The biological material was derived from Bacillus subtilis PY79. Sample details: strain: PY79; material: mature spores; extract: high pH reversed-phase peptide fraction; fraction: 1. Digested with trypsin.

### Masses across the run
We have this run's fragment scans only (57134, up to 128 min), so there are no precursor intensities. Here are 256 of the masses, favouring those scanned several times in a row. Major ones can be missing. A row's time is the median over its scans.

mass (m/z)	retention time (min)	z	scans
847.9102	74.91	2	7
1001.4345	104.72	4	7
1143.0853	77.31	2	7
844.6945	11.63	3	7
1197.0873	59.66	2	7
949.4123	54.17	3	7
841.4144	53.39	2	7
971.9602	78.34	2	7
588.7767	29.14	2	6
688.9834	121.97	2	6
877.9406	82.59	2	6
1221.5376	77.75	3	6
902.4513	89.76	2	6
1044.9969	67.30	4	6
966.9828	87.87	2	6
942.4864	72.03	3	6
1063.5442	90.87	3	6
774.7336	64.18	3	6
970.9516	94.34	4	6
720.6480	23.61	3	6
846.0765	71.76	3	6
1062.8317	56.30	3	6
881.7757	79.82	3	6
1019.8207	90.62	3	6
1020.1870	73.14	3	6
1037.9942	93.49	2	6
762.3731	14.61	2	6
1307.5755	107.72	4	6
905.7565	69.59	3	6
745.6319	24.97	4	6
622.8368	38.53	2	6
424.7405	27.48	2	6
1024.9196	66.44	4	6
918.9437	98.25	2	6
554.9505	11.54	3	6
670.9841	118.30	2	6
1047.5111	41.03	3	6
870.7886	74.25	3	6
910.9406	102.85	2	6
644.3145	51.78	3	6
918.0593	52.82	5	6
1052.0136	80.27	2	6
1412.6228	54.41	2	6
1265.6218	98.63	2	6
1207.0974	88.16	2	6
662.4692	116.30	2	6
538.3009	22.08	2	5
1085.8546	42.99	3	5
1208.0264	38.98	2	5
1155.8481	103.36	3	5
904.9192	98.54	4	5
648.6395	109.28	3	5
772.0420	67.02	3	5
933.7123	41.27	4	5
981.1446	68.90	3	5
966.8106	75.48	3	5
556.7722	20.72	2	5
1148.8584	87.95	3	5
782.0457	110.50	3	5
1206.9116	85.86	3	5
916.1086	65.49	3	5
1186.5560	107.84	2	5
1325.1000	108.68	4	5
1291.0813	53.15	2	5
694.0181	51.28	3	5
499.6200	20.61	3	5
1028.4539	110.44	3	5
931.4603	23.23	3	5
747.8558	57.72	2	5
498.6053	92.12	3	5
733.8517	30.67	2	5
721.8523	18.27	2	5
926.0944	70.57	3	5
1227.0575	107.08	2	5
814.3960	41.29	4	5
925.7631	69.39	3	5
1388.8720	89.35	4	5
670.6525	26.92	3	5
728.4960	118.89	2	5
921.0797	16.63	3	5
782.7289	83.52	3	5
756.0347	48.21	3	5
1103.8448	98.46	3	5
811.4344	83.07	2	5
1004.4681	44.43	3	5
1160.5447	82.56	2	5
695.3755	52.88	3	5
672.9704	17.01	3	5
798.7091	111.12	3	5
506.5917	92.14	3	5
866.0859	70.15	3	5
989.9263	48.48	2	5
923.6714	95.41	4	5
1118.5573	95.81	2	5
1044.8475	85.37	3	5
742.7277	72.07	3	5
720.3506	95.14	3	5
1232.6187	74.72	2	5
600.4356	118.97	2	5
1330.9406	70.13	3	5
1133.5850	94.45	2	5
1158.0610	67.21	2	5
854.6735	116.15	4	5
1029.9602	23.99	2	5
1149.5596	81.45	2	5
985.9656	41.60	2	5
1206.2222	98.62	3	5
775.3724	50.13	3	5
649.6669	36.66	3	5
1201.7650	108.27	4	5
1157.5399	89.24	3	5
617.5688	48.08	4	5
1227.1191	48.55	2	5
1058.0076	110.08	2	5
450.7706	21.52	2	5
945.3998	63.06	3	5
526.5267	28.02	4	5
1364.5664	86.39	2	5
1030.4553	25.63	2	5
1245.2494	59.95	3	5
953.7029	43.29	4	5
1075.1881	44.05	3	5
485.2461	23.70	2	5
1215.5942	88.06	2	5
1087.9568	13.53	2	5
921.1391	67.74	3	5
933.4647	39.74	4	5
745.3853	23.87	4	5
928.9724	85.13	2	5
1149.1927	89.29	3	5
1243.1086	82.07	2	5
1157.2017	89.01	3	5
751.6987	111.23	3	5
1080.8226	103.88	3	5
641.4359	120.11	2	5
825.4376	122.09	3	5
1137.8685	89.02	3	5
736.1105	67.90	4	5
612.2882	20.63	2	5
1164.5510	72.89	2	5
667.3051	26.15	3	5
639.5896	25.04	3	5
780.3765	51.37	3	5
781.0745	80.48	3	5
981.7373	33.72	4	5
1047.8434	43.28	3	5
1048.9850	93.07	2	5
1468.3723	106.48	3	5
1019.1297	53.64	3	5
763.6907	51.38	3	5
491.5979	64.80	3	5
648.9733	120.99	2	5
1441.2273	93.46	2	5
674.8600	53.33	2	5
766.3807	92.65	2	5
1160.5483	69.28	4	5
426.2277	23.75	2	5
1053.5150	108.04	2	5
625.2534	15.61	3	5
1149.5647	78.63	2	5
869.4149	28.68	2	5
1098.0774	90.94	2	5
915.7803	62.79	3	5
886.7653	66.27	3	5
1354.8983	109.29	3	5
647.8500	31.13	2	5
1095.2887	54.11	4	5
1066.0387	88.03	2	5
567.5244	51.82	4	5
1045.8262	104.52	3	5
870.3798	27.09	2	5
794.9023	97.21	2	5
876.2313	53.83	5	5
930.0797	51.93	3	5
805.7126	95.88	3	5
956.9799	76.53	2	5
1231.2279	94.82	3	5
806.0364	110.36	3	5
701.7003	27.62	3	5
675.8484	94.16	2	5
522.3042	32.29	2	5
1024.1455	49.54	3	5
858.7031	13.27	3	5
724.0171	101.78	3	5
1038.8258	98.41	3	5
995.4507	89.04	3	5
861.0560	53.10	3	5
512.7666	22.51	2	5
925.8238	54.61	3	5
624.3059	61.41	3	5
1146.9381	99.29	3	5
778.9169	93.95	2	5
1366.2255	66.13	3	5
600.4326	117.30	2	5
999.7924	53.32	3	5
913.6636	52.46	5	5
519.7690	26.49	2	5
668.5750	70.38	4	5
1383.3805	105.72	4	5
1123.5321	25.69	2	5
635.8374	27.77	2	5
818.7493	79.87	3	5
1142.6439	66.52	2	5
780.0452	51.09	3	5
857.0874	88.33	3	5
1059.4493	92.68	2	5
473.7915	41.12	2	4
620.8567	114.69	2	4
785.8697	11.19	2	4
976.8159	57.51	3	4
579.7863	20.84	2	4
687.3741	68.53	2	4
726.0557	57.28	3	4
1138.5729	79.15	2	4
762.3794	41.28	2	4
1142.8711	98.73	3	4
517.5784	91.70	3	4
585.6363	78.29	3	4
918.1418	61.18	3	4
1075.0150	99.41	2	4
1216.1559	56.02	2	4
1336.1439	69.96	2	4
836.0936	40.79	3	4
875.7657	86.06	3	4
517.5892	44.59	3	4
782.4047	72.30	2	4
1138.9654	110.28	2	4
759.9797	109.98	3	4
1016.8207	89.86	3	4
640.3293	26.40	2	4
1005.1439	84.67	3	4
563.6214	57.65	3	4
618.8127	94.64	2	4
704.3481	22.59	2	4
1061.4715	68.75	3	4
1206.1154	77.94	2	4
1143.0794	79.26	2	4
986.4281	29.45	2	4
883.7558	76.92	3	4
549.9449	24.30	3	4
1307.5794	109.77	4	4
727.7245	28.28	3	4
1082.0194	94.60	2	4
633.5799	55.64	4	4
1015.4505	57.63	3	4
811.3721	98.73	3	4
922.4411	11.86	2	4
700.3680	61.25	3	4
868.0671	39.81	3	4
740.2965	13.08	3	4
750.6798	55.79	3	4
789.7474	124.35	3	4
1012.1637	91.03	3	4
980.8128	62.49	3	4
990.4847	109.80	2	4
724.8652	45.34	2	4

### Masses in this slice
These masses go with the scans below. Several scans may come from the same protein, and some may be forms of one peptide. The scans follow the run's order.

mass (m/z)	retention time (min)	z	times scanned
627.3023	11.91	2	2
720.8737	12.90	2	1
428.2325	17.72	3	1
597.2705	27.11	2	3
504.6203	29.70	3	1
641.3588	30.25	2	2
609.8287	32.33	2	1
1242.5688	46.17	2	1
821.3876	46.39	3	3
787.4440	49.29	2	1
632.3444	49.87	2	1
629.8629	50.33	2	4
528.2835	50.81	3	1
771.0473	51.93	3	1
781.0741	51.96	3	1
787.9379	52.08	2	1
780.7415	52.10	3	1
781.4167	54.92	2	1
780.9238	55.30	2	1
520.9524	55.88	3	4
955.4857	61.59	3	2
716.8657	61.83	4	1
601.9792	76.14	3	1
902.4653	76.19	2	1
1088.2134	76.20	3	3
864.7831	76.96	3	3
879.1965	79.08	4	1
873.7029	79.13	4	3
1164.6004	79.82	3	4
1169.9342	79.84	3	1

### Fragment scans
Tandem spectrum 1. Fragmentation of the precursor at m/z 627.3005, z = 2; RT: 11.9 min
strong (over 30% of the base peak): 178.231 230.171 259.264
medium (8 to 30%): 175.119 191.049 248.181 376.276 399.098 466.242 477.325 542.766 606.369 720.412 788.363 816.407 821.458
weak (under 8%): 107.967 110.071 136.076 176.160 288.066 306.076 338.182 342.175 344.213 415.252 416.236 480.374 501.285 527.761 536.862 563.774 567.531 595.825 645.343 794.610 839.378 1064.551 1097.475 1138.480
Assigned peaks: 376.276 = y1, 477.325 = y2, 606.369 = y3, 720.412 = y4, 821.458 = y5, 1064.551 = y7, 230.171 = tag ion
Candidate: (+42.01)-M(+15.99)DQTNETK(+229.16) (90%)
Protein: Transcriptional regulatory protein ResD (resD, P35163)

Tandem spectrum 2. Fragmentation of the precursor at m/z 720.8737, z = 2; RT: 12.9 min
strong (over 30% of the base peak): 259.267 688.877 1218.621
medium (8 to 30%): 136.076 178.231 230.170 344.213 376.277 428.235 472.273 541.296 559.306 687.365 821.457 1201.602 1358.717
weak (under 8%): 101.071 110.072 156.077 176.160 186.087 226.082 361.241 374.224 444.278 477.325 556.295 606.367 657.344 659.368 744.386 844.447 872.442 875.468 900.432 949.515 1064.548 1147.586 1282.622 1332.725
Against scan 1, this peptide measures about 187.15 Da heavier. Shared peaks include that scan's y1, y2, y3, y5 and y7.
Assigned peaks: 376.277 = y1, 477.325 = y2, 606.367 = y3, 821.457 = y5, 949.515 = y6, 1064.548 = y7, 428.235 = b2-CH4SO, 556.295 = b3-CH4SO, 657.344 = b4-CH4SO, 900.432 = b6-CH4SO, 688.877 = precursor-CH4SO^2, 101.071 = Imm-Q, 230.170 = tag ion
Candidate: (+229.16)-M(+15.99)DQTNETK(+229.16) (90%)
Protein: Transcriptional regulatory protein ResD (resD, P35163)

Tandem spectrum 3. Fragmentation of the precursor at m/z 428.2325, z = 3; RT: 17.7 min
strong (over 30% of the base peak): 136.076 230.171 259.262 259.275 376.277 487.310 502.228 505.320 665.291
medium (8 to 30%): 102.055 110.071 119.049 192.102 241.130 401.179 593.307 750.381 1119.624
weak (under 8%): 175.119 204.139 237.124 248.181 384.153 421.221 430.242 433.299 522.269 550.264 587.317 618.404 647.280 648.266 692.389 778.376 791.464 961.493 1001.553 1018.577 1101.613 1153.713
Assigned peaks: 376.277 = y1, 505.320 = y2, 618.404 = y3, 1018.577 = y6, 1119.624 = y7, 421.221 = b3, 550.264 = b4, 665.291 = b5, 778.376 = b6, 487.310 = y2-H2O, 1001.553 = y6-NH3, 1101.613 = y7-H2O, 647.280 = b5-H2O, 648.266 = b5-NH3, 237.124 = a2, 522.269 = a4, 750.381 = a6, 401.179 = internal RED, 502.228 = internal TRED, 102.055 = Imm-E, 136.076 = Imm-Y, 230.171 = tag ion
Candidate: YTREDIEK(+229.16) (99%)
Protein: Glutamine synthetase (glnA, P12425)

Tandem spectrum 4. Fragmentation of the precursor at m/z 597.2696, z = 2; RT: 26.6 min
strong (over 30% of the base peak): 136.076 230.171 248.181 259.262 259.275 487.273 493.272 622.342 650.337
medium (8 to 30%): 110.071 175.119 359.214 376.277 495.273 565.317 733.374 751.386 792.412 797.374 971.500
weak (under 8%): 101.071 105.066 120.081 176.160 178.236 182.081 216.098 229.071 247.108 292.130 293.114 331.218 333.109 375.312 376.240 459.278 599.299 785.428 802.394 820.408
Assigned peaks: 182.081 = y1, 359.214 = b1, 487.273 = b2, 650.337 = b3, 797.374 = b4, 292.130 = y2-H2O, 293.114 = y2-NH3, 733.374 = b4-CH4SO, 820.408 = b5-CH4SO, 331.218 = a1, 459.278 = a2, 622.342 = a3, 101.071 = Imm-Q, 136.076 = Imm-Y, 230.171 = tag ion
Candidate: (+229.16)-EQYM(+15.99)SQY (98%)
Protein: Glutamine synthetase (glnA, P12425)

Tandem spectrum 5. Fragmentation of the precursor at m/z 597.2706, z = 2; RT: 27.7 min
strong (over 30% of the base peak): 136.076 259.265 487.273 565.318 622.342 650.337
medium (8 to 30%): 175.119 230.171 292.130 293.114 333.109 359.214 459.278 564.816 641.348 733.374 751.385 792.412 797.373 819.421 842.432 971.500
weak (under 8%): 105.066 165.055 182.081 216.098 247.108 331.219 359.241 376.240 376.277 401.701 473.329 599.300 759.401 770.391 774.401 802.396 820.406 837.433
The same precursor as scan 4. Shared peaks include that scan's b1, b2, b3, b4 and y1.
Assigned peaks: 182.081 = y1, 359.214 = b1, 487.273 = b2, 650.337 = b3, 797.373 = b4, 292.130 = y2-H2O, 293.114 = y2-NH3, 733.374 = b4-CH4SO, 820.406 = b5-CH4SO, 331.219 = a1, 459.278 = a2, 622.342 = a3, 216.098 = internal SQ, 136.076 = Imm-Y, 230.171 = tag ion
Candidate: (+229.16)-EQYM(+15.99)SQY (98%)
Protein: Glutamine synthetase (glnA, P12425)

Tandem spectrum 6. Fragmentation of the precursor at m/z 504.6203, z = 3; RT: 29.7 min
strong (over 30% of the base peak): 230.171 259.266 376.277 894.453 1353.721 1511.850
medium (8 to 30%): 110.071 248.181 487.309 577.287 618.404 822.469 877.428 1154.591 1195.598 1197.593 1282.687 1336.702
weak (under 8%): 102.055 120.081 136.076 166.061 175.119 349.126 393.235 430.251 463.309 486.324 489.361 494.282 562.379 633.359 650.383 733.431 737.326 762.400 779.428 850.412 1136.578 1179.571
Relative to scan 3, the neutral mass is about 229.16 Da heavier. Shared peaks include scan 3's y1 and y3. Shifted by that mass: that scan's b3 to 650.383, b4 to 779.428, b5 to 894.453.
Assigned peaks: 376.277 = y1, 618.404 = y3, 733.431 = y4, 393.235 = b1, 494.282 = b2, 650.383 = b3, 779.428 = b4, 894.453 = b5, 1136.578 = b7, 487.309 = y2-H2O, 633.359 = b3-NH3, 762.400 = b4-NH3, 877.428 = b5-NH3, 1511.850 = precursor, 102.055 = Imm-E, 136.076 = Imm-Y, 230.171 = tag ion
Candidate: (+229.16)-YTREDIEK(+229.16) (99%)
Protein: Glutamine synthetase (glnA, P12425)

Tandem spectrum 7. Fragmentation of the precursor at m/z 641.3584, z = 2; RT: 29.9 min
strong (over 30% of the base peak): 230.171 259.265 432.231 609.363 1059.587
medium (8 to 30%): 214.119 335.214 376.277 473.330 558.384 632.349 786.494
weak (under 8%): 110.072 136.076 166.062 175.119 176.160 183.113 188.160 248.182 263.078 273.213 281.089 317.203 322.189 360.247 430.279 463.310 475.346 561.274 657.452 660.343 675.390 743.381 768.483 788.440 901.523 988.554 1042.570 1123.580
Assigned peaks: 376.277 = y1, 475.346 = y2, 317.203 = b1, 432.231 = b2, 561.274 = b3, 660.343 = b4, 558.384 = y3-CH4SO, 657.452 = y4-CH4SO, 786.494 = y5-CH4SO, 901.523 = y6-CH4SO, 743.381 = b5-CH4SO, 632.349 = a4, 609.363 = precursor-CH4SO^2, 230.171 = tag ion
Candidate: (+229.16)-SN(+0.98)EVM(+15.99)VK(+229.16) (99%)
Protein: Glutamine synthetase (glnA, P12425)

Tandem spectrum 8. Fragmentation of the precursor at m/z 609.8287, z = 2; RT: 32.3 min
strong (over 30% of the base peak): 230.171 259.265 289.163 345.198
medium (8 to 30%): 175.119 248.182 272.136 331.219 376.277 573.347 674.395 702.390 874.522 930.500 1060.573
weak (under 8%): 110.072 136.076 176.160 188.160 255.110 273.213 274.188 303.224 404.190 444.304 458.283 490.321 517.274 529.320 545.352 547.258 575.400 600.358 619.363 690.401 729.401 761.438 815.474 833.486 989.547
Assigned peaks: 175.119 = y1, 289.163 = y2, 404.190 = y3, 517.274 = y4, 331.219 = b1, 444.304 = b2, 573.347 = b3, 702.390 = b4, 815.474 = b5, 930.500 = b6, 272.136 = y2-NH3, 303.224 = a1, 545.352 = a3, 674.395 = a4, 230.171 = tag ion
Candidate: (+229.16)-TLEEIN(+0.98)NR (99%)
Protein: Cell division ATP-binding protein FtsE (ftsE, O34814)

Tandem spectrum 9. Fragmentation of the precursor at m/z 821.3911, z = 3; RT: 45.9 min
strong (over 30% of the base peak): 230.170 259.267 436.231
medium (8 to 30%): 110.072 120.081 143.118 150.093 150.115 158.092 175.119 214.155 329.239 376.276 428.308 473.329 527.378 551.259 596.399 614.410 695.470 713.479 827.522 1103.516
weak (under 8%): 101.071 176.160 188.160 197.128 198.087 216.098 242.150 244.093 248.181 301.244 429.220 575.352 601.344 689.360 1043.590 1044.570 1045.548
Assigned peaks: 329.239 = b1, 428.308 = b2, 527.378 = b3, 614.410 = b4, 713.479 = b5, 827.522 = b6, 1043.590 = b8, 596.399 = b4-H2O, 695.470 = b5-H2O, 301.244 = a1, 101.071 = Imm-Q, 230.170 = tag ion
Candidate: (+229.16)-VVVSVNTDQDQAQAQSQDGED (90%)
Protein: Small, acid-soluble spore protein G (sspG, Q7WY59)

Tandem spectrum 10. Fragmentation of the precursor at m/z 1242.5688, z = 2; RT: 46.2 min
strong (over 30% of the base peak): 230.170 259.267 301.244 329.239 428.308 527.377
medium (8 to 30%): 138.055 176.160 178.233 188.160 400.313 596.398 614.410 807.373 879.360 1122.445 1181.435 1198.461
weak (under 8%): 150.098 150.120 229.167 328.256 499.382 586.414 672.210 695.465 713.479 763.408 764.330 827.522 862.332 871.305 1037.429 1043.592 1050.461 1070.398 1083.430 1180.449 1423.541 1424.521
Relative to scan 9, the neutral mass is about 21.97 Da heavier. Recurring here: scan 9's b1, b2, b3, b4, b5, b6 and b8.
Assigned peaks: 672.210 = y6, 871.305 = y8, 1070.398 = y10, 1198.461 = y11, 329.239 = b1, 428.308 = b2, 527.377 = b3, 614.410 = b4, 713.479 = b5, 827.522 = b6, 1043.592 = b8, 1180.449 = y11-H2O, 1181.435 = y11-NH3, 1423.541 = y13-H2O, 1424.521 = y13-NH3, 596.398 = b4-H2O, 695.465 = b5-H2O, 301.244 = a1, 400.313 = a2, 499.382 = a3, 586.414 = a4, 230.170 = tag ion
Candidate: (+229.16)-VVVSVNTDQDQAQAQSQDGED and a sodium ion in place of a proton (+21.982 Da), position not fixed by the fragments (90%)
Protein: Small, acid-soluble spore protein G (sspG, Q7WY59)

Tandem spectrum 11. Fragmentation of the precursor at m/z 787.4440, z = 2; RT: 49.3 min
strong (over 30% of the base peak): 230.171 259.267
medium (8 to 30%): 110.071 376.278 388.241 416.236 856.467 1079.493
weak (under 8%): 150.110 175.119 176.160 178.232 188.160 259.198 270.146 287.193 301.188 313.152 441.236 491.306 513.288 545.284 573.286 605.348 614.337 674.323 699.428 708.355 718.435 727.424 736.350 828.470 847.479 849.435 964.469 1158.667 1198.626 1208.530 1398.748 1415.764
Assigned peaks: 376.278 = y1, 491.306 = y2, 605.348 = y3, 718.435 = y4, 847.479 = y5, 1158.667 = y8, 287.193 = b1, 416.236 = b2, 513.288 = b3, 614.337 = b4, 727.424 = b5, 856.467 = b6, 1198.626 = b9, 259.198 = a1, 388.241 = a2, 699.428 = a5, 828.470 = a6, 441.236 = internal EPTL, 230.171 = tag ion
Candidate: (+229.16)-GEPTLELNDK(+229.16) (99%)
Protein: Glutamine synthetase (glnA, P12425)

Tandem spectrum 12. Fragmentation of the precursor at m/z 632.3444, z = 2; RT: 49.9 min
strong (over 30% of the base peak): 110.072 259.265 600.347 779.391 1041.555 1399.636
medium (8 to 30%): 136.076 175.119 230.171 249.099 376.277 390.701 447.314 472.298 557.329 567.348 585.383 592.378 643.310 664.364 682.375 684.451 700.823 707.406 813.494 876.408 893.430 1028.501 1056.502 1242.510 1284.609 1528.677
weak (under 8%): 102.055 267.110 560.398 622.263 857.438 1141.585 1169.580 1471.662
Assigned peaks: 175.119 = y1, 472.298 = b2, 585.383 = b3, 684.451 = b4, 813.494 = b5, 857.438 = y7-CH4SO, 600.347 = precursor-CH4SO^2, 102.055 = Imm-E, 230.171 = tag ion
Candidate: (+229.16)-LELVEM(+15.99)ER (90%)
Protein: Nicotinate-nucleotide adenylyltransferase (nadD, P54455)

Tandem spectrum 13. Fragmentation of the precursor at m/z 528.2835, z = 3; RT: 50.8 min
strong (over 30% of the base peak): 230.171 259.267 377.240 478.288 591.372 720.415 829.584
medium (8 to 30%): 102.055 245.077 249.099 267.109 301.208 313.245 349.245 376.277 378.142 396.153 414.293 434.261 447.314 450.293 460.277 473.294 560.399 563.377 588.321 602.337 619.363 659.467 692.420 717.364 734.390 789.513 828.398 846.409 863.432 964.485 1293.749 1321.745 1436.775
Assigned peaks: 619.363 = y3, 734.390 = y4, 863.432 = y5, 377.240 = b1, 478.288 = b2, 591.372 = b3, 720.415 = b4, 964.485 = b6, 1321.745 = b7, 245.077 = y2-NH3, 602.337 = y3-NH3, 717.364 = y4-NH3, 846.409 = y5-NH3, 460.277 = b2-H2O, 349.245 = a1, 450.293 = a2, 563.377 = a3, 692.420 = a4, 1293.749 = a7, 473.294 = internal DK(+229.16), 102.055 = Imm-E, 230.171 = tag ion
Candidate: (+229.16)-FTLEEDK(+229.16)NE (99%)
Protein: Probable cytosol aminopeptidase (pepA, O32106)

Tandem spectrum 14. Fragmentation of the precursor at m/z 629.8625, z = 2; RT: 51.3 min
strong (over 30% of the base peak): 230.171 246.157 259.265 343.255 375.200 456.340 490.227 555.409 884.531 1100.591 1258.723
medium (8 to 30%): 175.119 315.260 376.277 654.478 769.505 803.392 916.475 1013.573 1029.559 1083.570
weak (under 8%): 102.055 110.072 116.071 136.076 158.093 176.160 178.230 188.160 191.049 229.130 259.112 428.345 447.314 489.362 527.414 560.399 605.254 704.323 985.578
Assigned peaks: 175.119 = y1, 246.157 = y2, 375.200 = y3, 490.227 = y4, 605.254 = y5, 704.323 = y6, 803.392 = y7, 916.475 = y8, 343.255 = b1, 456.340 = b2, 555.409 = b3, 654.478 = b4, 769.505 = b5, 884.531 = b6, 1013.573 = b7, 158.093 = y1-NH3, 229.130 = y2-NH3, 315.260 = a1, 428.345 = a2, 527.414 = a3, 985.578 = a7, 1258.723 = precursor, 102.055 = Imm-E, 230.171 = tag ion
Candidate: (+229.16)-ILVVDDEAR (99%)
Protein: Transcriptional regulatory protein ResD (resD, P35163)

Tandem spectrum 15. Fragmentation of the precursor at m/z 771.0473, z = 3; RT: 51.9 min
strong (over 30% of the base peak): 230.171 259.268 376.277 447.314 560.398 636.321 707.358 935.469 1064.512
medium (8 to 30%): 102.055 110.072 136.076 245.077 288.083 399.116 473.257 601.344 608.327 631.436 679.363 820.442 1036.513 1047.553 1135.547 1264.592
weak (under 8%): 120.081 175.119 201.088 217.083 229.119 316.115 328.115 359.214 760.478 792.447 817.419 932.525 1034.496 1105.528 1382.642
Assigned peaks: 376.277 = y1, 447.314 = y2, 560.398 = y3, 631.436 = y4, 760.478 = y5, 932.525 = y7, 1047.553 = y8, 359.214 = b1, 473.257 = b2, 636.321 = b3, 707.358 = b4, 820.442 = b5, 935.469 = b6, 1064.512 = b7, 1135.547 = b8, 1264.592 = b9, 608.327 = a3, 679.363 = a4, 792.447 = a5, 1036.513 = a7, 201.088 = internal EA, 217.083 = internal DE-CO, 229.119 = internal ID, 245.077 = internal DE, 288.083 = internal N(+0.98)GD, 316.115 = internal DEA, 102.055 = Imm-E, 136.076 = Imm-Y, 230.171 = tag ion
Candidate: (+229.16)-ENYAIDEAEN(+0.98)GDEAIAK(+229.16) (90%)
Protein: Transcriptional regulatory protein ResD (resD, P35163)

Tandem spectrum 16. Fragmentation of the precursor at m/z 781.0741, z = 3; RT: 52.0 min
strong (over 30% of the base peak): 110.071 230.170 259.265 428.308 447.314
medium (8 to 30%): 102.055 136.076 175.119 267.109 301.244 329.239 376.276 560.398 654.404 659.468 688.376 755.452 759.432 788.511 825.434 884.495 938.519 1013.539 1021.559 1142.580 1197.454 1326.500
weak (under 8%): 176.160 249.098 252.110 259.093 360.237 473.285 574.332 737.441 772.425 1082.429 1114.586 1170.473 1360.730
Assigned peaks: 175.119 = y1, 473.285 = y4, 574.332 = y5, 688.376 = y6, 825.434 = y7, 938.519 = y8, 329.239 = b1, 428.308 = b2, 654.404 = b4, 755.452 = b5, 884.495 = b6, 1013.539 = b7, 1142.580 = b8, 1021.559 = y9-CH4SO, 737.441 = b5-H2O, 301.244 = a1, 1114.586 = a8, 252.110 = internal HN, 259.093 = internal EE, 102.055 = Imm-E, 110.071 = Imm-H, 230.170 = tag ion
Candidate: (+229.16)-VVPETEEEIM(+15.99)LHNTAVQR at M+1 (99%)
Protein: Uncharacterized acyl-CoA thioester hydrolase YkhA (ykhA, P49851)

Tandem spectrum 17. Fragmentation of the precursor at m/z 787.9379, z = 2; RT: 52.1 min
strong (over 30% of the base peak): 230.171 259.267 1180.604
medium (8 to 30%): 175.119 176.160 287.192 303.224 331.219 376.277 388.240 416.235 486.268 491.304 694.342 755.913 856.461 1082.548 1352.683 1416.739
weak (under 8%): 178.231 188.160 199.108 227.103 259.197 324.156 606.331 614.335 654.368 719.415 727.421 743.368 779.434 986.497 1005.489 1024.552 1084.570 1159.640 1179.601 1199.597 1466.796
Relative to scan 11, the neutral mass is about 0.99 Da heavier. Shared peaks include that scan's b1, b2, b4, b5, b6, y1 and y2. Shifted by that mass: that scan's b9 to 1199.597, y3 to 606.331, y4 to 719.415, y8 to 1159.640.
Assigned peaks: 376.277 = y1, 491.304 = y2, 606.331 = y3, 719.415 = y4, 1159.640 = y8, 287.192 = b1, 416.235 = b2, 614.335 = b4, 727.421 = b5, 856.461 = b6, 1084.570 = b8, 1199.597 = b9, 259.197 = a1, 388.240 = a2, 230.171 = tag ion
Candidate: (+229.16)-GEPTLELN(+0.98)DK(+229.16) (99%)
Protein: Glutamine synthetase (glnA, P12425)

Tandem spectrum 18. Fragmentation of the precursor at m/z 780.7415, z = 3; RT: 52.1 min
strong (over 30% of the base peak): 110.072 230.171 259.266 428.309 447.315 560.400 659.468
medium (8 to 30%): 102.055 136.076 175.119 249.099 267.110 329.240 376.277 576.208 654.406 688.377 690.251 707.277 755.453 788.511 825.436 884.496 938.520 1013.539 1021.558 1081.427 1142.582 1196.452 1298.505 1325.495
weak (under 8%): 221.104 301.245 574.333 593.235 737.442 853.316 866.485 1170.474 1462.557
Assigned peaks: 175.119 = y1, 574.333 = y5, 688.377 = y6, 825.436 = y7, 938.520 = y8, 329.240 = b1, 428.309 = b2, 654.406 = b4, 755.453 = b5, 884.496 = b6, 1013.539 = b7, 1142.582 = b8, 1021.558 = y9-CH4SO, 737.442 = b5-H2O, 866.485 = b6-H2O, 301.245 = a1, 102.055 = Imm-E, 110.072 = Imm-H, 230.171 = tag ion
Candidate: (+229.16)-VVPETEEEIM(+15.99)LHNTAVQR (99%)
Protein: Uncharacterized acyl-CoA thioester hydrolase YkhA (ykhA, P49851)

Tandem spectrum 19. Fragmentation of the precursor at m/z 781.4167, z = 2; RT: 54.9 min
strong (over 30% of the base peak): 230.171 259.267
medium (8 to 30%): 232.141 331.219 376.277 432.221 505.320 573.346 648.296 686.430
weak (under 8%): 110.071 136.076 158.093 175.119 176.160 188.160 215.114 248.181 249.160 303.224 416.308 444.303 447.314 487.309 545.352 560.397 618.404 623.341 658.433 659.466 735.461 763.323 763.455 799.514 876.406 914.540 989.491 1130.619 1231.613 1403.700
Assigned peaks: 175.119 = y1, 232.141 = y2, 432.221 = y4, 648.296 = y6, 763.323 = y7, 876.406 = y8, 989.491 = y9, 1231.613 = y11, 331.219 = b1, 444.303 = b2, 573.346 = b3, 686.430 = b4, 799.514 = b5, 914.540 = b6, 1130.619 = b8, 158.093 = y1-NH3, 215.114 = y2-NH3, 303.224 = a1, 416.308 = a2, 545.352 = a3, 658.433 = a4, 230.171 = tag ion
Candidate: (+229.16)-TIEILN(+0.98)TDAEGR (99%)
Protein: Probable cytosol aminopeptidase (pepA, O32106)

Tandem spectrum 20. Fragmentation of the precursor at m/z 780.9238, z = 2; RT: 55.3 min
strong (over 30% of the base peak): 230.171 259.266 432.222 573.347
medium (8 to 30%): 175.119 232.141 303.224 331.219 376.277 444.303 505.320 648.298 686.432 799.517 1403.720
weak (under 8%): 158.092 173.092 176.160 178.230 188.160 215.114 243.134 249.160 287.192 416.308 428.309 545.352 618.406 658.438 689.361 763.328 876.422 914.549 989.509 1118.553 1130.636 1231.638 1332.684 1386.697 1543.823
Relative to scan 19, this peptide measures about 0.99 Da lighter. The peaks in common include that scan's b2, b3, b4, b5, y1, y2, y4 and y6.
Assigned peaks: 175.119 = y1, 232.141 = y2, 432.222 = y4, 648.298 = y6, 331.219 = b1, 444.303 = b2, 573.347 = b3, 686.432 = b4, 799.517 = b5, 158.092 = y1-NH3, 215.114 = y2-NH3, 303.224 = a1, 416.308 = a2, 545.352 = a3, 658.438 = a4, 243.134 = internal IE, 230.171 = tag ion
Candidate: (+229.16)-TIEILNTDAEGR (99%)
Protein: Probable cytosol aminopeptidase (pepA, O32106)

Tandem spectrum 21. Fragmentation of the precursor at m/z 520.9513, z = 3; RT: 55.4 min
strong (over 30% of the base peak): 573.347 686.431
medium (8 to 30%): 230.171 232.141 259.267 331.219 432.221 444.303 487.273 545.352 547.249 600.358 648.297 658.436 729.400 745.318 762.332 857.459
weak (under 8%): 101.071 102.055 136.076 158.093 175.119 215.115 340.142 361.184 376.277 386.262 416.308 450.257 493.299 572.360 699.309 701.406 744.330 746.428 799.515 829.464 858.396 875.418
The same neutral mass as scan 20, in a different charge state and at about the same time. Shared peaks include that scan's b2, b3, b4, b5, y1, y2, y4 and y6.
Assigned peaks: 175.119 = y1, 232.141 = y2, 361.184 = y3, 432.221 = y4, 547.249 = y5, 648.297 = y6, 875.418 = y8, 331.219 = b1, 444.303 = b2, 573.347 = b3, 686.431 = b4, 799.515 = b5, 158.093 = y1-NH3, 215.115 = y2-NH3, 744.330 = y7-H2O, 745.318 = y7-NH3, 858.396 = y8-NH3, 416.308 = a2, 545.352 = a3, 658.436 = a4, 102.055 = Imm-E, 230.171 = tag ion
Candidate: (+229.16)-TIEILNTDAEGR (99%)
Protein: Probable cytosol aminopeptidase (pepA, O32106)

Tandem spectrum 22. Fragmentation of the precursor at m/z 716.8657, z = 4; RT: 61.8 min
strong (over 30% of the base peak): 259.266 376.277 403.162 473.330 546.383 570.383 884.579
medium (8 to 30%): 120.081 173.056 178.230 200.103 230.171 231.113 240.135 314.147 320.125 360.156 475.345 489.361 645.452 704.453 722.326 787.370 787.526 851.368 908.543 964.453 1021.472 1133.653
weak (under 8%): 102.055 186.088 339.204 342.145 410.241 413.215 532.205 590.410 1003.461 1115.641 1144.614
Assigned peaks: 376.277 = y1, 473.330 = y2, 570.383 = y3, 722.326 = b4, 851.368 = b5, 964.453 = b6, 1021.472 = b7, 787.370 = b5-CH4SO, 1003.461 = b7-H2O, 413.215 = internal AVNQ, 102.055 = Imm-E, 230.171 = tag ion
Candidate: (+229.16)-SEM(+15.99)EELGM(+15.99)GGILAVNQGSTEPPK(+229.16) (90%)
Protein: Probable cytosol aminopeptidase (pepA, O32106)

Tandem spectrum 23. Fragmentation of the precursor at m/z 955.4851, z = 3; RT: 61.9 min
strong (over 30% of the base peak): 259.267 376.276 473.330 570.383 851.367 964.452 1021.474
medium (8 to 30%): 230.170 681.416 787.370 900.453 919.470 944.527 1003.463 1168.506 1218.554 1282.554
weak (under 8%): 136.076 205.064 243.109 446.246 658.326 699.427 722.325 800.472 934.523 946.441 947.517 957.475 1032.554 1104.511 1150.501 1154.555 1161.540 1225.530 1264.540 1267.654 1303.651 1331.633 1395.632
Same neutral mass as scan 22, at another charge and at about the same time. The peaks in common include scan 22's b4, b5, b6, b7, y1, y2 and y3.
Assigned peaks: 376.276 = y1, 473.330 = y2, 570.383 = y3, 699.427 = y4, 800.472 = y5, 944.527 = y7, 446.246 = b2, 722.325 = b4, 851.367 = b5, 964.452 = b6, 1021.474 = b7, 1168.506 = b8, 1225.530 = b9, 1282.554 = b10, 1395.632 = b11, 681.416 = y4-H2O, 658.326 = b4-CH4SO, 787.370 = b5-CH4SO, 900.453 = b6-CH4SO, 946.441 = b6-H2O, 957.475 = b7-CH4SO, 1003.463 = b7-H2O, 1104.511 = b8-CH4SO, 1150.501 = b8-H2O, 1161.540 = b9-CH4SO, 1218.554 = b10-CH4SO, 1264.540 = b10-H2O, 1331.633 = b11-CH4SO, 205.064 = internal GM(+15.99), 243.109 = internal NQ, 230.170 = tag ion
Candidate: (+229.16)-SEM(+15.99)EELGM(+15.99)GGILAVNQGSTEPPK(+229.16) (99%)
Protein: Probable cytosol aminopeptidase (pepA, O32106)

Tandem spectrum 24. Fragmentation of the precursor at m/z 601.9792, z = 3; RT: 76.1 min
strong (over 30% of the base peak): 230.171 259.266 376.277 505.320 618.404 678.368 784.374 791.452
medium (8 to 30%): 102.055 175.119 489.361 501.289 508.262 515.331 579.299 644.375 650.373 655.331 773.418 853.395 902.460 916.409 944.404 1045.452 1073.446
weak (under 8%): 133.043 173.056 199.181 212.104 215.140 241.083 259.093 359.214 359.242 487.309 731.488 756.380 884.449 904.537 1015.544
Assigned peaks: 376.277 = y1, 505.320 = y2, 618.404 = y3, 731.488 = y4, 508.262 = b2, 655.331 = b3, 784.374 = b4, 944.404 = b5, 1073.446 = b6, 487.309 = y2-H2O, 756.380 = a4, 916.409 = a5, 1045.452 = a6, 102.055 = Imm-E, 133.043 = Imm-C(cam), 230.171 = tag ion
Candidate: (+229.16)-YDFEC(+57.02)EILEK(+229.16) (99%)
Protein: Probable cytosol aminopeptidase (pepA, O32106)
Probable co-eluting peptide: (+229.16)-EYGVLIEEEGVALR (3+, m/z 602.67): 175.119 = y1, 359.242 = y3, 515.331 = y5, 579.299 = b3, 644.375 = y6, 678.368 = b4, 773.418 = y7, 791.452 = b5, 902.460 = y8, 904.537 = b6, 1015.544 = y9

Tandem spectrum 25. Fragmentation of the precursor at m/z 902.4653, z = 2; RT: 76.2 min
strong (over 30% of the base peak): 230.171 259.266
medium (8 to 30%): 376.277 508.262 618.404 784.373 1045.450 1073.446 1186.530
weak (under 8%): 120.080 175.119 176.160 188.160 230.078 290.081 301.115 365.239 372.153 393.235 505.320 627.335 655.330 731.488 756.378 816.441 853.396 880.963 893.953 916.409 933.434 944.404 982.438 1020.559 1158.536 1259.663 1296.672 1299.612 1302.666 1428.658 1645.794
The same neutral mass as scan 24, at another charge and at about the same time. Shared peaks include that scan's b3, b4, b5, b6, y1, y2, y3 and y4.
Assigned peaks: 376.277 = y1, 505.320 = y2, 618.404 = y3, 731.488 = y4, 1020.559 = y6, 1296.672 = y8, 393.235 = b1, 508.262 = b2, 655.330 = b3, 784.373 = b4, 944.404 = b5, 1073.446 = b6, 1186.530 = b7, 1299.612 = b8, 1428.658 = b9, 365.239 = a1, 627.335 = a3, 756.378 = a4, 916.409 = a5, 1045.450 = a6, 1158.536 = a7, 893.953 = precursor-NH3^2, 290.081 = internal EC(+57.02), 120.080 = Imm-F, 230.171 = tag ion
Candidate: (+229.16)-YDFEC(+57.02)EILEK(+229.16) (99%)
Protein: Probable cytosol aminopeptidase (pepA, O32106)

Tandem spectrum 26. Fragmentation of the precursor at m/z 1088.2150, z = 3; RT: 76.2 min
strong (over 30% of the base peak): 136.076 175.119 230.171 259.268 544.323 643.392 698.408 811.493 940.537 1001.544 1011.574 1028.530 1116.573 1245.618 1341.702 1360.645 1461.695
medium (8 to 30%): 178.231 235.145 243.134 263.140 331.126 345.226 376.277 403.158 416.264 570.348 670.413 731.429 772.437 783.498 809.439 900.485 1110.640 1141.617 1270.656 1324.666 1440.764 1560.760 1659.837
Assigned peaks: 175.119 = y1, 345.226 = y3, 416.264 = y4, 544.323 = y5, 643.392 = y6, 772.437 = y7, 1001.544 = y9, 1116.573 = y10, 1245.618 = y11, 1360.645 = y12, 1461.695 = y13, 1560.760 = y14, 1659.837 = y15, 331.126 = b3, 1028.530 = b7, 1141.617 = b8, 1270.656 = b9, 1341.702 = b10, 1440.764 = b11, 1324.666 = b10-NH3, 235.145 = internal VY-CO, 243.134 = internal IE, 263.140 = internal VY, 570.348 = internal PDK(+229.16), 698.408 = internal PDK(+229.16)Q, 811.493 = internal PDK(+229.16)QI, 940.537 = internal PDK(+229.16)QIE, 136.076 = Imm-Y, 230.171 = tag ion
Candidate: SNEPDK(+229.16)QIEAVYVVTDEDTQEVQAGLR (99%)
Protein: Probable cytosol aminopeptidase (pepA, O32106)

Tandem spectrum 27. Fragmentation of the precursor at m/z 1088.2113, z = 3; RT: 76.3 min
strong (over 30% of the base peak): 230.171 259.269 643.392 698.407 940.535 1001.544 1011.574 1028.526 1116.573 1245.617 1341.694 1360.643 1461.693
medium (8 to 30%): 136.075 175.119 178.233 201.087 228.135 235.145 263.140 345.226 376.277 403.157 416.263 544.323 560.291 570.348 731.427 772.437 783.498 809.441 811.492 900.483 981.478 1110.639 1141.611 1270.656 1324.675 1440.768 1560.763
Same precursor as scan 26 and at about the same time. The peaks in common include that scan's y6, y7, y9, y10, y11, y12, y13 and y14.
Assigned peaks: 175.119 = y1, 345.226 = y3, 416.263 = y4, 544.323 = y5, 643.392 = y6, 772.437 = y7, 1001.544 = y9, 1116.573 = y10, 1245.617 = y11, 1360.643 = y12, 1461.693 = y13, 1560.763 = y14, 1028.526 = b7, 1141.611 = b8, 1270.656 = b9, 1341.694 = b10, 1440.768 = b11, 1324.675 = b10-NH3, 201.087 = internal EA, 228.135 = internal VQ, 235.145 = internal VY-CO, 263.140 = internal VY, 570.348 = internal PDK(+229.16), 698.407 = internal PDK(+229.16)Q, 811.492 = internal PDK(+229.16)QI, 940.535 = internal PDK(+229.16)QIE, 136.075 = Imm-Y, 230.171 = tag ion
Candidate: SNEPDK(+229.16)QIEAVYVVTDEDTQEVQAGLR (99%)
Protein: Probable cytosol aminopeptidase (pepA, O32106)

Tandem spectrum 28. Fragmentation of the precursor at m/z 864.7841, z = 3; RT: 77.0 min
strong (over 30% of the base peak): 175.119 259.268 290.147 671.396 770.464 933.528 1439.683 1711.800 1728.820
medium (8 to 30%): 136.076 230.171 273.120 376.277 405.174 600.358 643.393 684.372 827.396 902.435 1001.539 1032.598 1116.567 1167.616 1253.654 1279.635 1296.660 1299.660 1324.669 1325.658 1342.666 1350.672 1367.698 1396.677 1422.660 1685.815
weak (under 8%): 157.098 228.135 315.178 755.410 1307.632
Relative to scan 27, the neutral mass is about 670.28 Da lighter. Shared peaks include that scan's y1, y6, y9 and y10.
Assigned peaks: 175.119 = y1, 643.393 = y6, 1001.539 = y9, 1116.567 = y10, 600.358 = b3, 671.396 = b4, 770.464 = b5, 933.528 = b6, 1032.598 = b7, 755.410 = y7-NH3, 136.076 = Imm-Y, 230.171 = tag ion
Candidate: (+229.16)-QIEAVYVVTDEDTQEVQAGLR (90%)
Protein: Probable cytosol aminopeptidase (pepA, O32106)

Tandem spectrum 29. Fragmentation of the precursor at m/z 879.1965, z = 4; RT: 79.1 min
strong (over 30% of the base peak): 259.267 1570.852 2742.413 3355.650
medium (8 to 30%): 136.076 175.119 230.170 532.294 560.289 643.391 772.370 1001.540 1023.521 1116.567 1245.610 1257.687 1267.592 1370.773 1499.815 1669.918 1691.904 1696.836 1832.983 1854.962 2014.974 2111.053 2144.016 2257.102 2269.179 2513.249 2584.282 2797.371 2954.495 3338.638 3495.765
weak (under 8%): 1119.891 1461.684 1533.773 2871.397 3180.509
Against scan 26, the neutral mass is about 251.13 Da heavier. Recurring here: that scan's y1, y6, y9, y10 and y11.
Assigned peaks: 175.119 = y1, 643.391 = y6, 1001.540 = y9, 1116.567 = y10, 1245.610 = y11, 2014.974 = y18, 2144.016 = y19, 2257.102 = y20, 2742.413 = y22, 2954.495 = y24, 560.289 = b3, 772.370 = b5, 1257.687 = b7, 1370.773 = b8, 1499.815 = b9, 1570.852 = b10, 1669.918 = b11, 1832.983 = b12, 2269.179 = b16, 2513.249 = b18, 2871.397 = b21, 1533.773 = y25-NH3^2, 532.294 = a3, 136.076 = Imm-Y, 230.170 = tag ion
Candidate: (+229.16)-SNEPDK(+229.16)QIEAVYVVTDEDTQEVQAGLR + a sodium ion in place of a proton (+21.982 Da) (site open) (90%)
Protein: Probable cytosol aminopeptidase (pepA, O32106)

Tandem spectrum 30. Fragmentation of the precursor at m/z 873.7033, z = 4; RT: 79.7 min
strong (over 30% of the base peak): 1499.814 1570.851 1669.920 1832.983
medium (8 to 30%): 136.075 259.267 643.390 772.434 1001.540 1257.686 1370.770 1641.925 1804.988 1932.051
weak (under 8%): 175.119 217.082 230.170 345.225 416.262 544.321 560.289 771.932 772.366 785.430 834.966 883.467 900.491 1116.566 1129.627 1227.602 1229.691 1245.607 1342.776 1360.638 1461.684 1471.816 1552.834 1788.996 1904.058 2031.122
Against scan 26, the neutral mass is about 229.16 Da heavier. Shared peaks include scan 26's y5, y6, y7, y9, y10, y11, y12 and y13. Moved by the same mass: scan 26's b3 to 560.289, b7 to 1257.686, b8 to 1370.770, b9 to 1499.814, b10 to 1570.851.
Assigned peaks: 175.119 = y1, 345.225 = y3, 416.262 = y4, 544.321 = y5, 643.390 = y6, 772.434 = y7, 900.491 = y8, 1001.540 = y9, 1116.566 = y10, 1245.607 = y11, 1360.638 = y12, 1461.684 = y13, 560.289 = b3, 772.366 = b5, 1129.627 = b6, 1257.686 = b7, 1370.770 = b8, 1499.814 = b9, 1570.851 = b10, 1669.920 = b11, 1832.983 = b12, 1932.051 = b13, 2031.122 = b14, 883.467 = y8-NH3, 1227.602 = y11-H2O, 1552.834 = b10-H2O, 1229.691 = a7, 1342.776 = a8, 1471.816 = a9, 1641.925 = a11, 1804.988 = a12, 1904.058 = a13, 217.082 = internal TD, 136.075 = Imm-Y, 230.170 = tag ion
Candidate: (+229.16)-SNEPDK(+229.16)QIEAVYVVTDEDTQEVQAGLR (99%)
Protein: Probable cytosol aminopeptidase (pepA, O32106)

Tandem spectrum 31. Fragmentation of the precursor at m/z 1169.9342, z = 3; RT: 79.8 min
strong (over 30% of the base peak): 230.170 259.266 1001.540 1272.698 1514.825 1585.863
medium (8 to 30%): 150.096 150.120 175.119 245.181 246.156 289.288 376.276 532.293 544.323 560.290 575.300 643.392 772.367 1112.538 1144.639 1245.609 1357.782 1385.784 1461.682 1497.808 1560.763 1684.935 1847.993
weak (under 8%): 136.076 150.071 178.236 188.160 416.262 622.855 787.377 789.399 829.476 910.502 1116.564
Assigned peaks: no assignments
Candidate: unidentified

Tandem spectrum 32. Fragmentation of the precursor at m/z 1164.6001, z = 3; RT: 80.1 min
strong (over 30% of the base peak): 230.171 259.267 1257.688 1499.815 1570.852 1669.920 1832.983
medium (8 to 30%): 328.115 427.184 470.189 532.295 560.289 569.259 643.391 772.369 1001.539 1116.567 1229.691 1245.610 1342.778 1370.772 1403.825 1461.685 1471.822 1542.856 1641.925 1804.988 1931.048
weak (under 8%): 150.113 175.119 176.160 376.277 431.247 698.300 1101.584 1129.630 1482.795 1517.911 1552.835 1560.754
The same neutral mass as scan 30, in a different charge state and at about the same time. The peaks in common include scan 30's b11, b12, y1, y6, y9, y10, y11 and y13.
Assigned peaks: 175.119 = y1, 643.391 = y6, 1001.539 = y9, 1116.567 = y10, 1245.610 = y11, 1461.685 = y13, 1560.754 = y14, 431.247 = b2, 560.289 = b3, 772.369 = b5, 1129.630 = b6, 1257.688 = b7, 1370.772 = b8, 1499.815 = b9, 1570.852 = b10, 1669.920 = b11, 1832.983 = b12, 1482.795 = b9-NH3, 1552.835 = b10-H2O, 532.295 = a3, 1229.691 = a7, 1342.778 = a8, 1471.822 = a9, 1542.856 = a10, 1641.925 = a11, 1804.988 = a12, 230.171 = tag ion
Candidate: (+229.16)-SNEPDK(+229.16)QIEAVYVVTDEDTQEVQAGLR (99%)
Protein: Probable cytosol aminopeptidase (pepA, O32106)

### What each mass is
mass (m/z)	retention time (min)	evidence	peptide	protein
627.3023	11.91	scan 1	(+42.01)-M(+15.99)DQTNETK(+229.16)	resD
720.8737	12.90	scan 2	(+229.16)-M(+15.99)DQTNETK(+229.16)	resD
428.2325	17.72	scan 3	YTREDIEK(+229.16)	glnA
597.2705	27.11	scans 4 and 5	(+229.16)-EQYM(+15.99)SQY	glnA
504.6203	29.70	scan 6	(+229.16)-YTREDIEK(+229.16)	glnA
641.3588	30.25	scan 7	(+229.16)-SN(+0.98)EVM(+15.99)VK(+229.16)	glnA
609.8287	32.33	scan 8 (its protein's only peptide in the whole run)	(+229.16)-TLEEIN(+0.98)NR	ftsE (rests on one peptide)
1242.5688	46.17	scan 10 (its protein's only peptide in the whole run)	(+229.16)-VVVSVNTDQDQAQAQSQDGED, carrying a sodium ion in place of a proton (+21.982 Da) at an undetermined site	sspG (rests on one peptide)
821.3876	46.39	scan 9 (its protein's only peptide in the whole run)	(+229.16)-VVVSVNTDQDQAQAQSQDGED	sspG (rests on one peptide)
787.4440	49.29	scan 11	(+229.16)-GEPTLELNDK(+229.16)	glnA
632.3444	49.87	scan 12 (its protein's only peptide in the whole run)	(+229.16)-LELVEM(+15.99)ER	nadD (rests on one peptide)
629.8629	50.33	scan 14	(+229.16)-ILVVDDEAR	resD
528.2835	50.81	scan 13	(+229.16)-FTLEEDK(+229.16)NE	pepA
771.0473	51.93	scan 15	(+229.16)-ENYAIDEAEN(+0.98)GDEAIAK(+229.16)	resD
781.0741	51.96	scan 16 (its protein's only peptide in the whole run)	(+229.16)-VVPETEEEIM(+15.99)LHNTAVQR at M+1	ykhA (rests on one peptide)
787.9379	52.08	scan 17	(+229.16)-GEPTLELN(+0.98)DK(+229.16)	glnA
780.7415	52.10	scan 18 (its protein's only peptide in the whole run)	(+229.16)-VVPETEEEIM(+15.99)LHNTAVQR	ykhA (rests on one peptide)
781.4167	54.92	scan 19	(+229.16)-TIEILN(+0.98)TDAEGR	pepA
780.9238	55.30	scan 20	(+229.16)-TIEILNTDAEGR	pepA
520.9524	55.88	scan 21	(+229.16)-TIEILNTDAEGR	pepA
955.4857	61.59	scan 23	(+229.16)-SEM(+15.99)EELGM(+15.99)GGILAVNQGSTEPPK(+229.16)	pepA
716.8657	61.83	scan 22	(+229.16)-SEM(+15.99)EELGM(+15.99)GGILAVNQGSTEPPK(+229.16)	pepA
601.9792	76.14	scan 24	(+229.16)-YDFEC(+57.02)EILEK(+229.16)	pepA
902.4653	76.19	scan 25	(+229.16)-YDFEC(+57.02)EILEK(+229.16)	pepA
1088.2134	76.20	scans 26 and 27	SNEPDK(+229.16)QIEAVYVVTDEDTQEVQAGLR	pepA
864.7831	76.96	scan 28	(+229.16)-QIEAVYVVTDEDTQEVQAGLR	pepA
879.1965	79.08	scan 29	(+229.16)-SNEPDK(+229.16)QIEAVYVVTDEDTQEVQAGLR + a sodium ion in place of a proton (+21.982 Da) (site open)	pepA
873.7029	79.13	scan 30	(+229.16)-SNEPDK(+229.16)QIEAVYVVTDEDTQEVQAGLR	pepA
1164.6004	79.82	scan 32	(+229.16)-SNEPDK(+229.16)QIEAVYVVTDEDTQEVQAGLR	pepA
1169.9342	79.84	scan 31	unassigned	-

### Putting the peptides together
- Scans 1, 2, 14 and 15: 3 peptides of Transcriptional regulatory protein ResD (resD, P35163). These scans cover residues 1-17 and 29-45 of its 240 residues.
- Scans 3, 4, 5, 6, 7, 11 and 17: 4 peptides of Glutamine synthetase (glnA, P12425). These scans cover residues 4-11, 144-153, 401-407 and 438-444 of its 444 residues.
- Scans 13, 19, 20, 21, 22, 23, 24, 25, 26, 27, 28, 29, 30 and 32: 6 peptides of Probable cytosol aminopeptidase (pepA, O32106). These scans cover residues 143-169, 208-240, 336-347 and 492-500 of its 500 residues.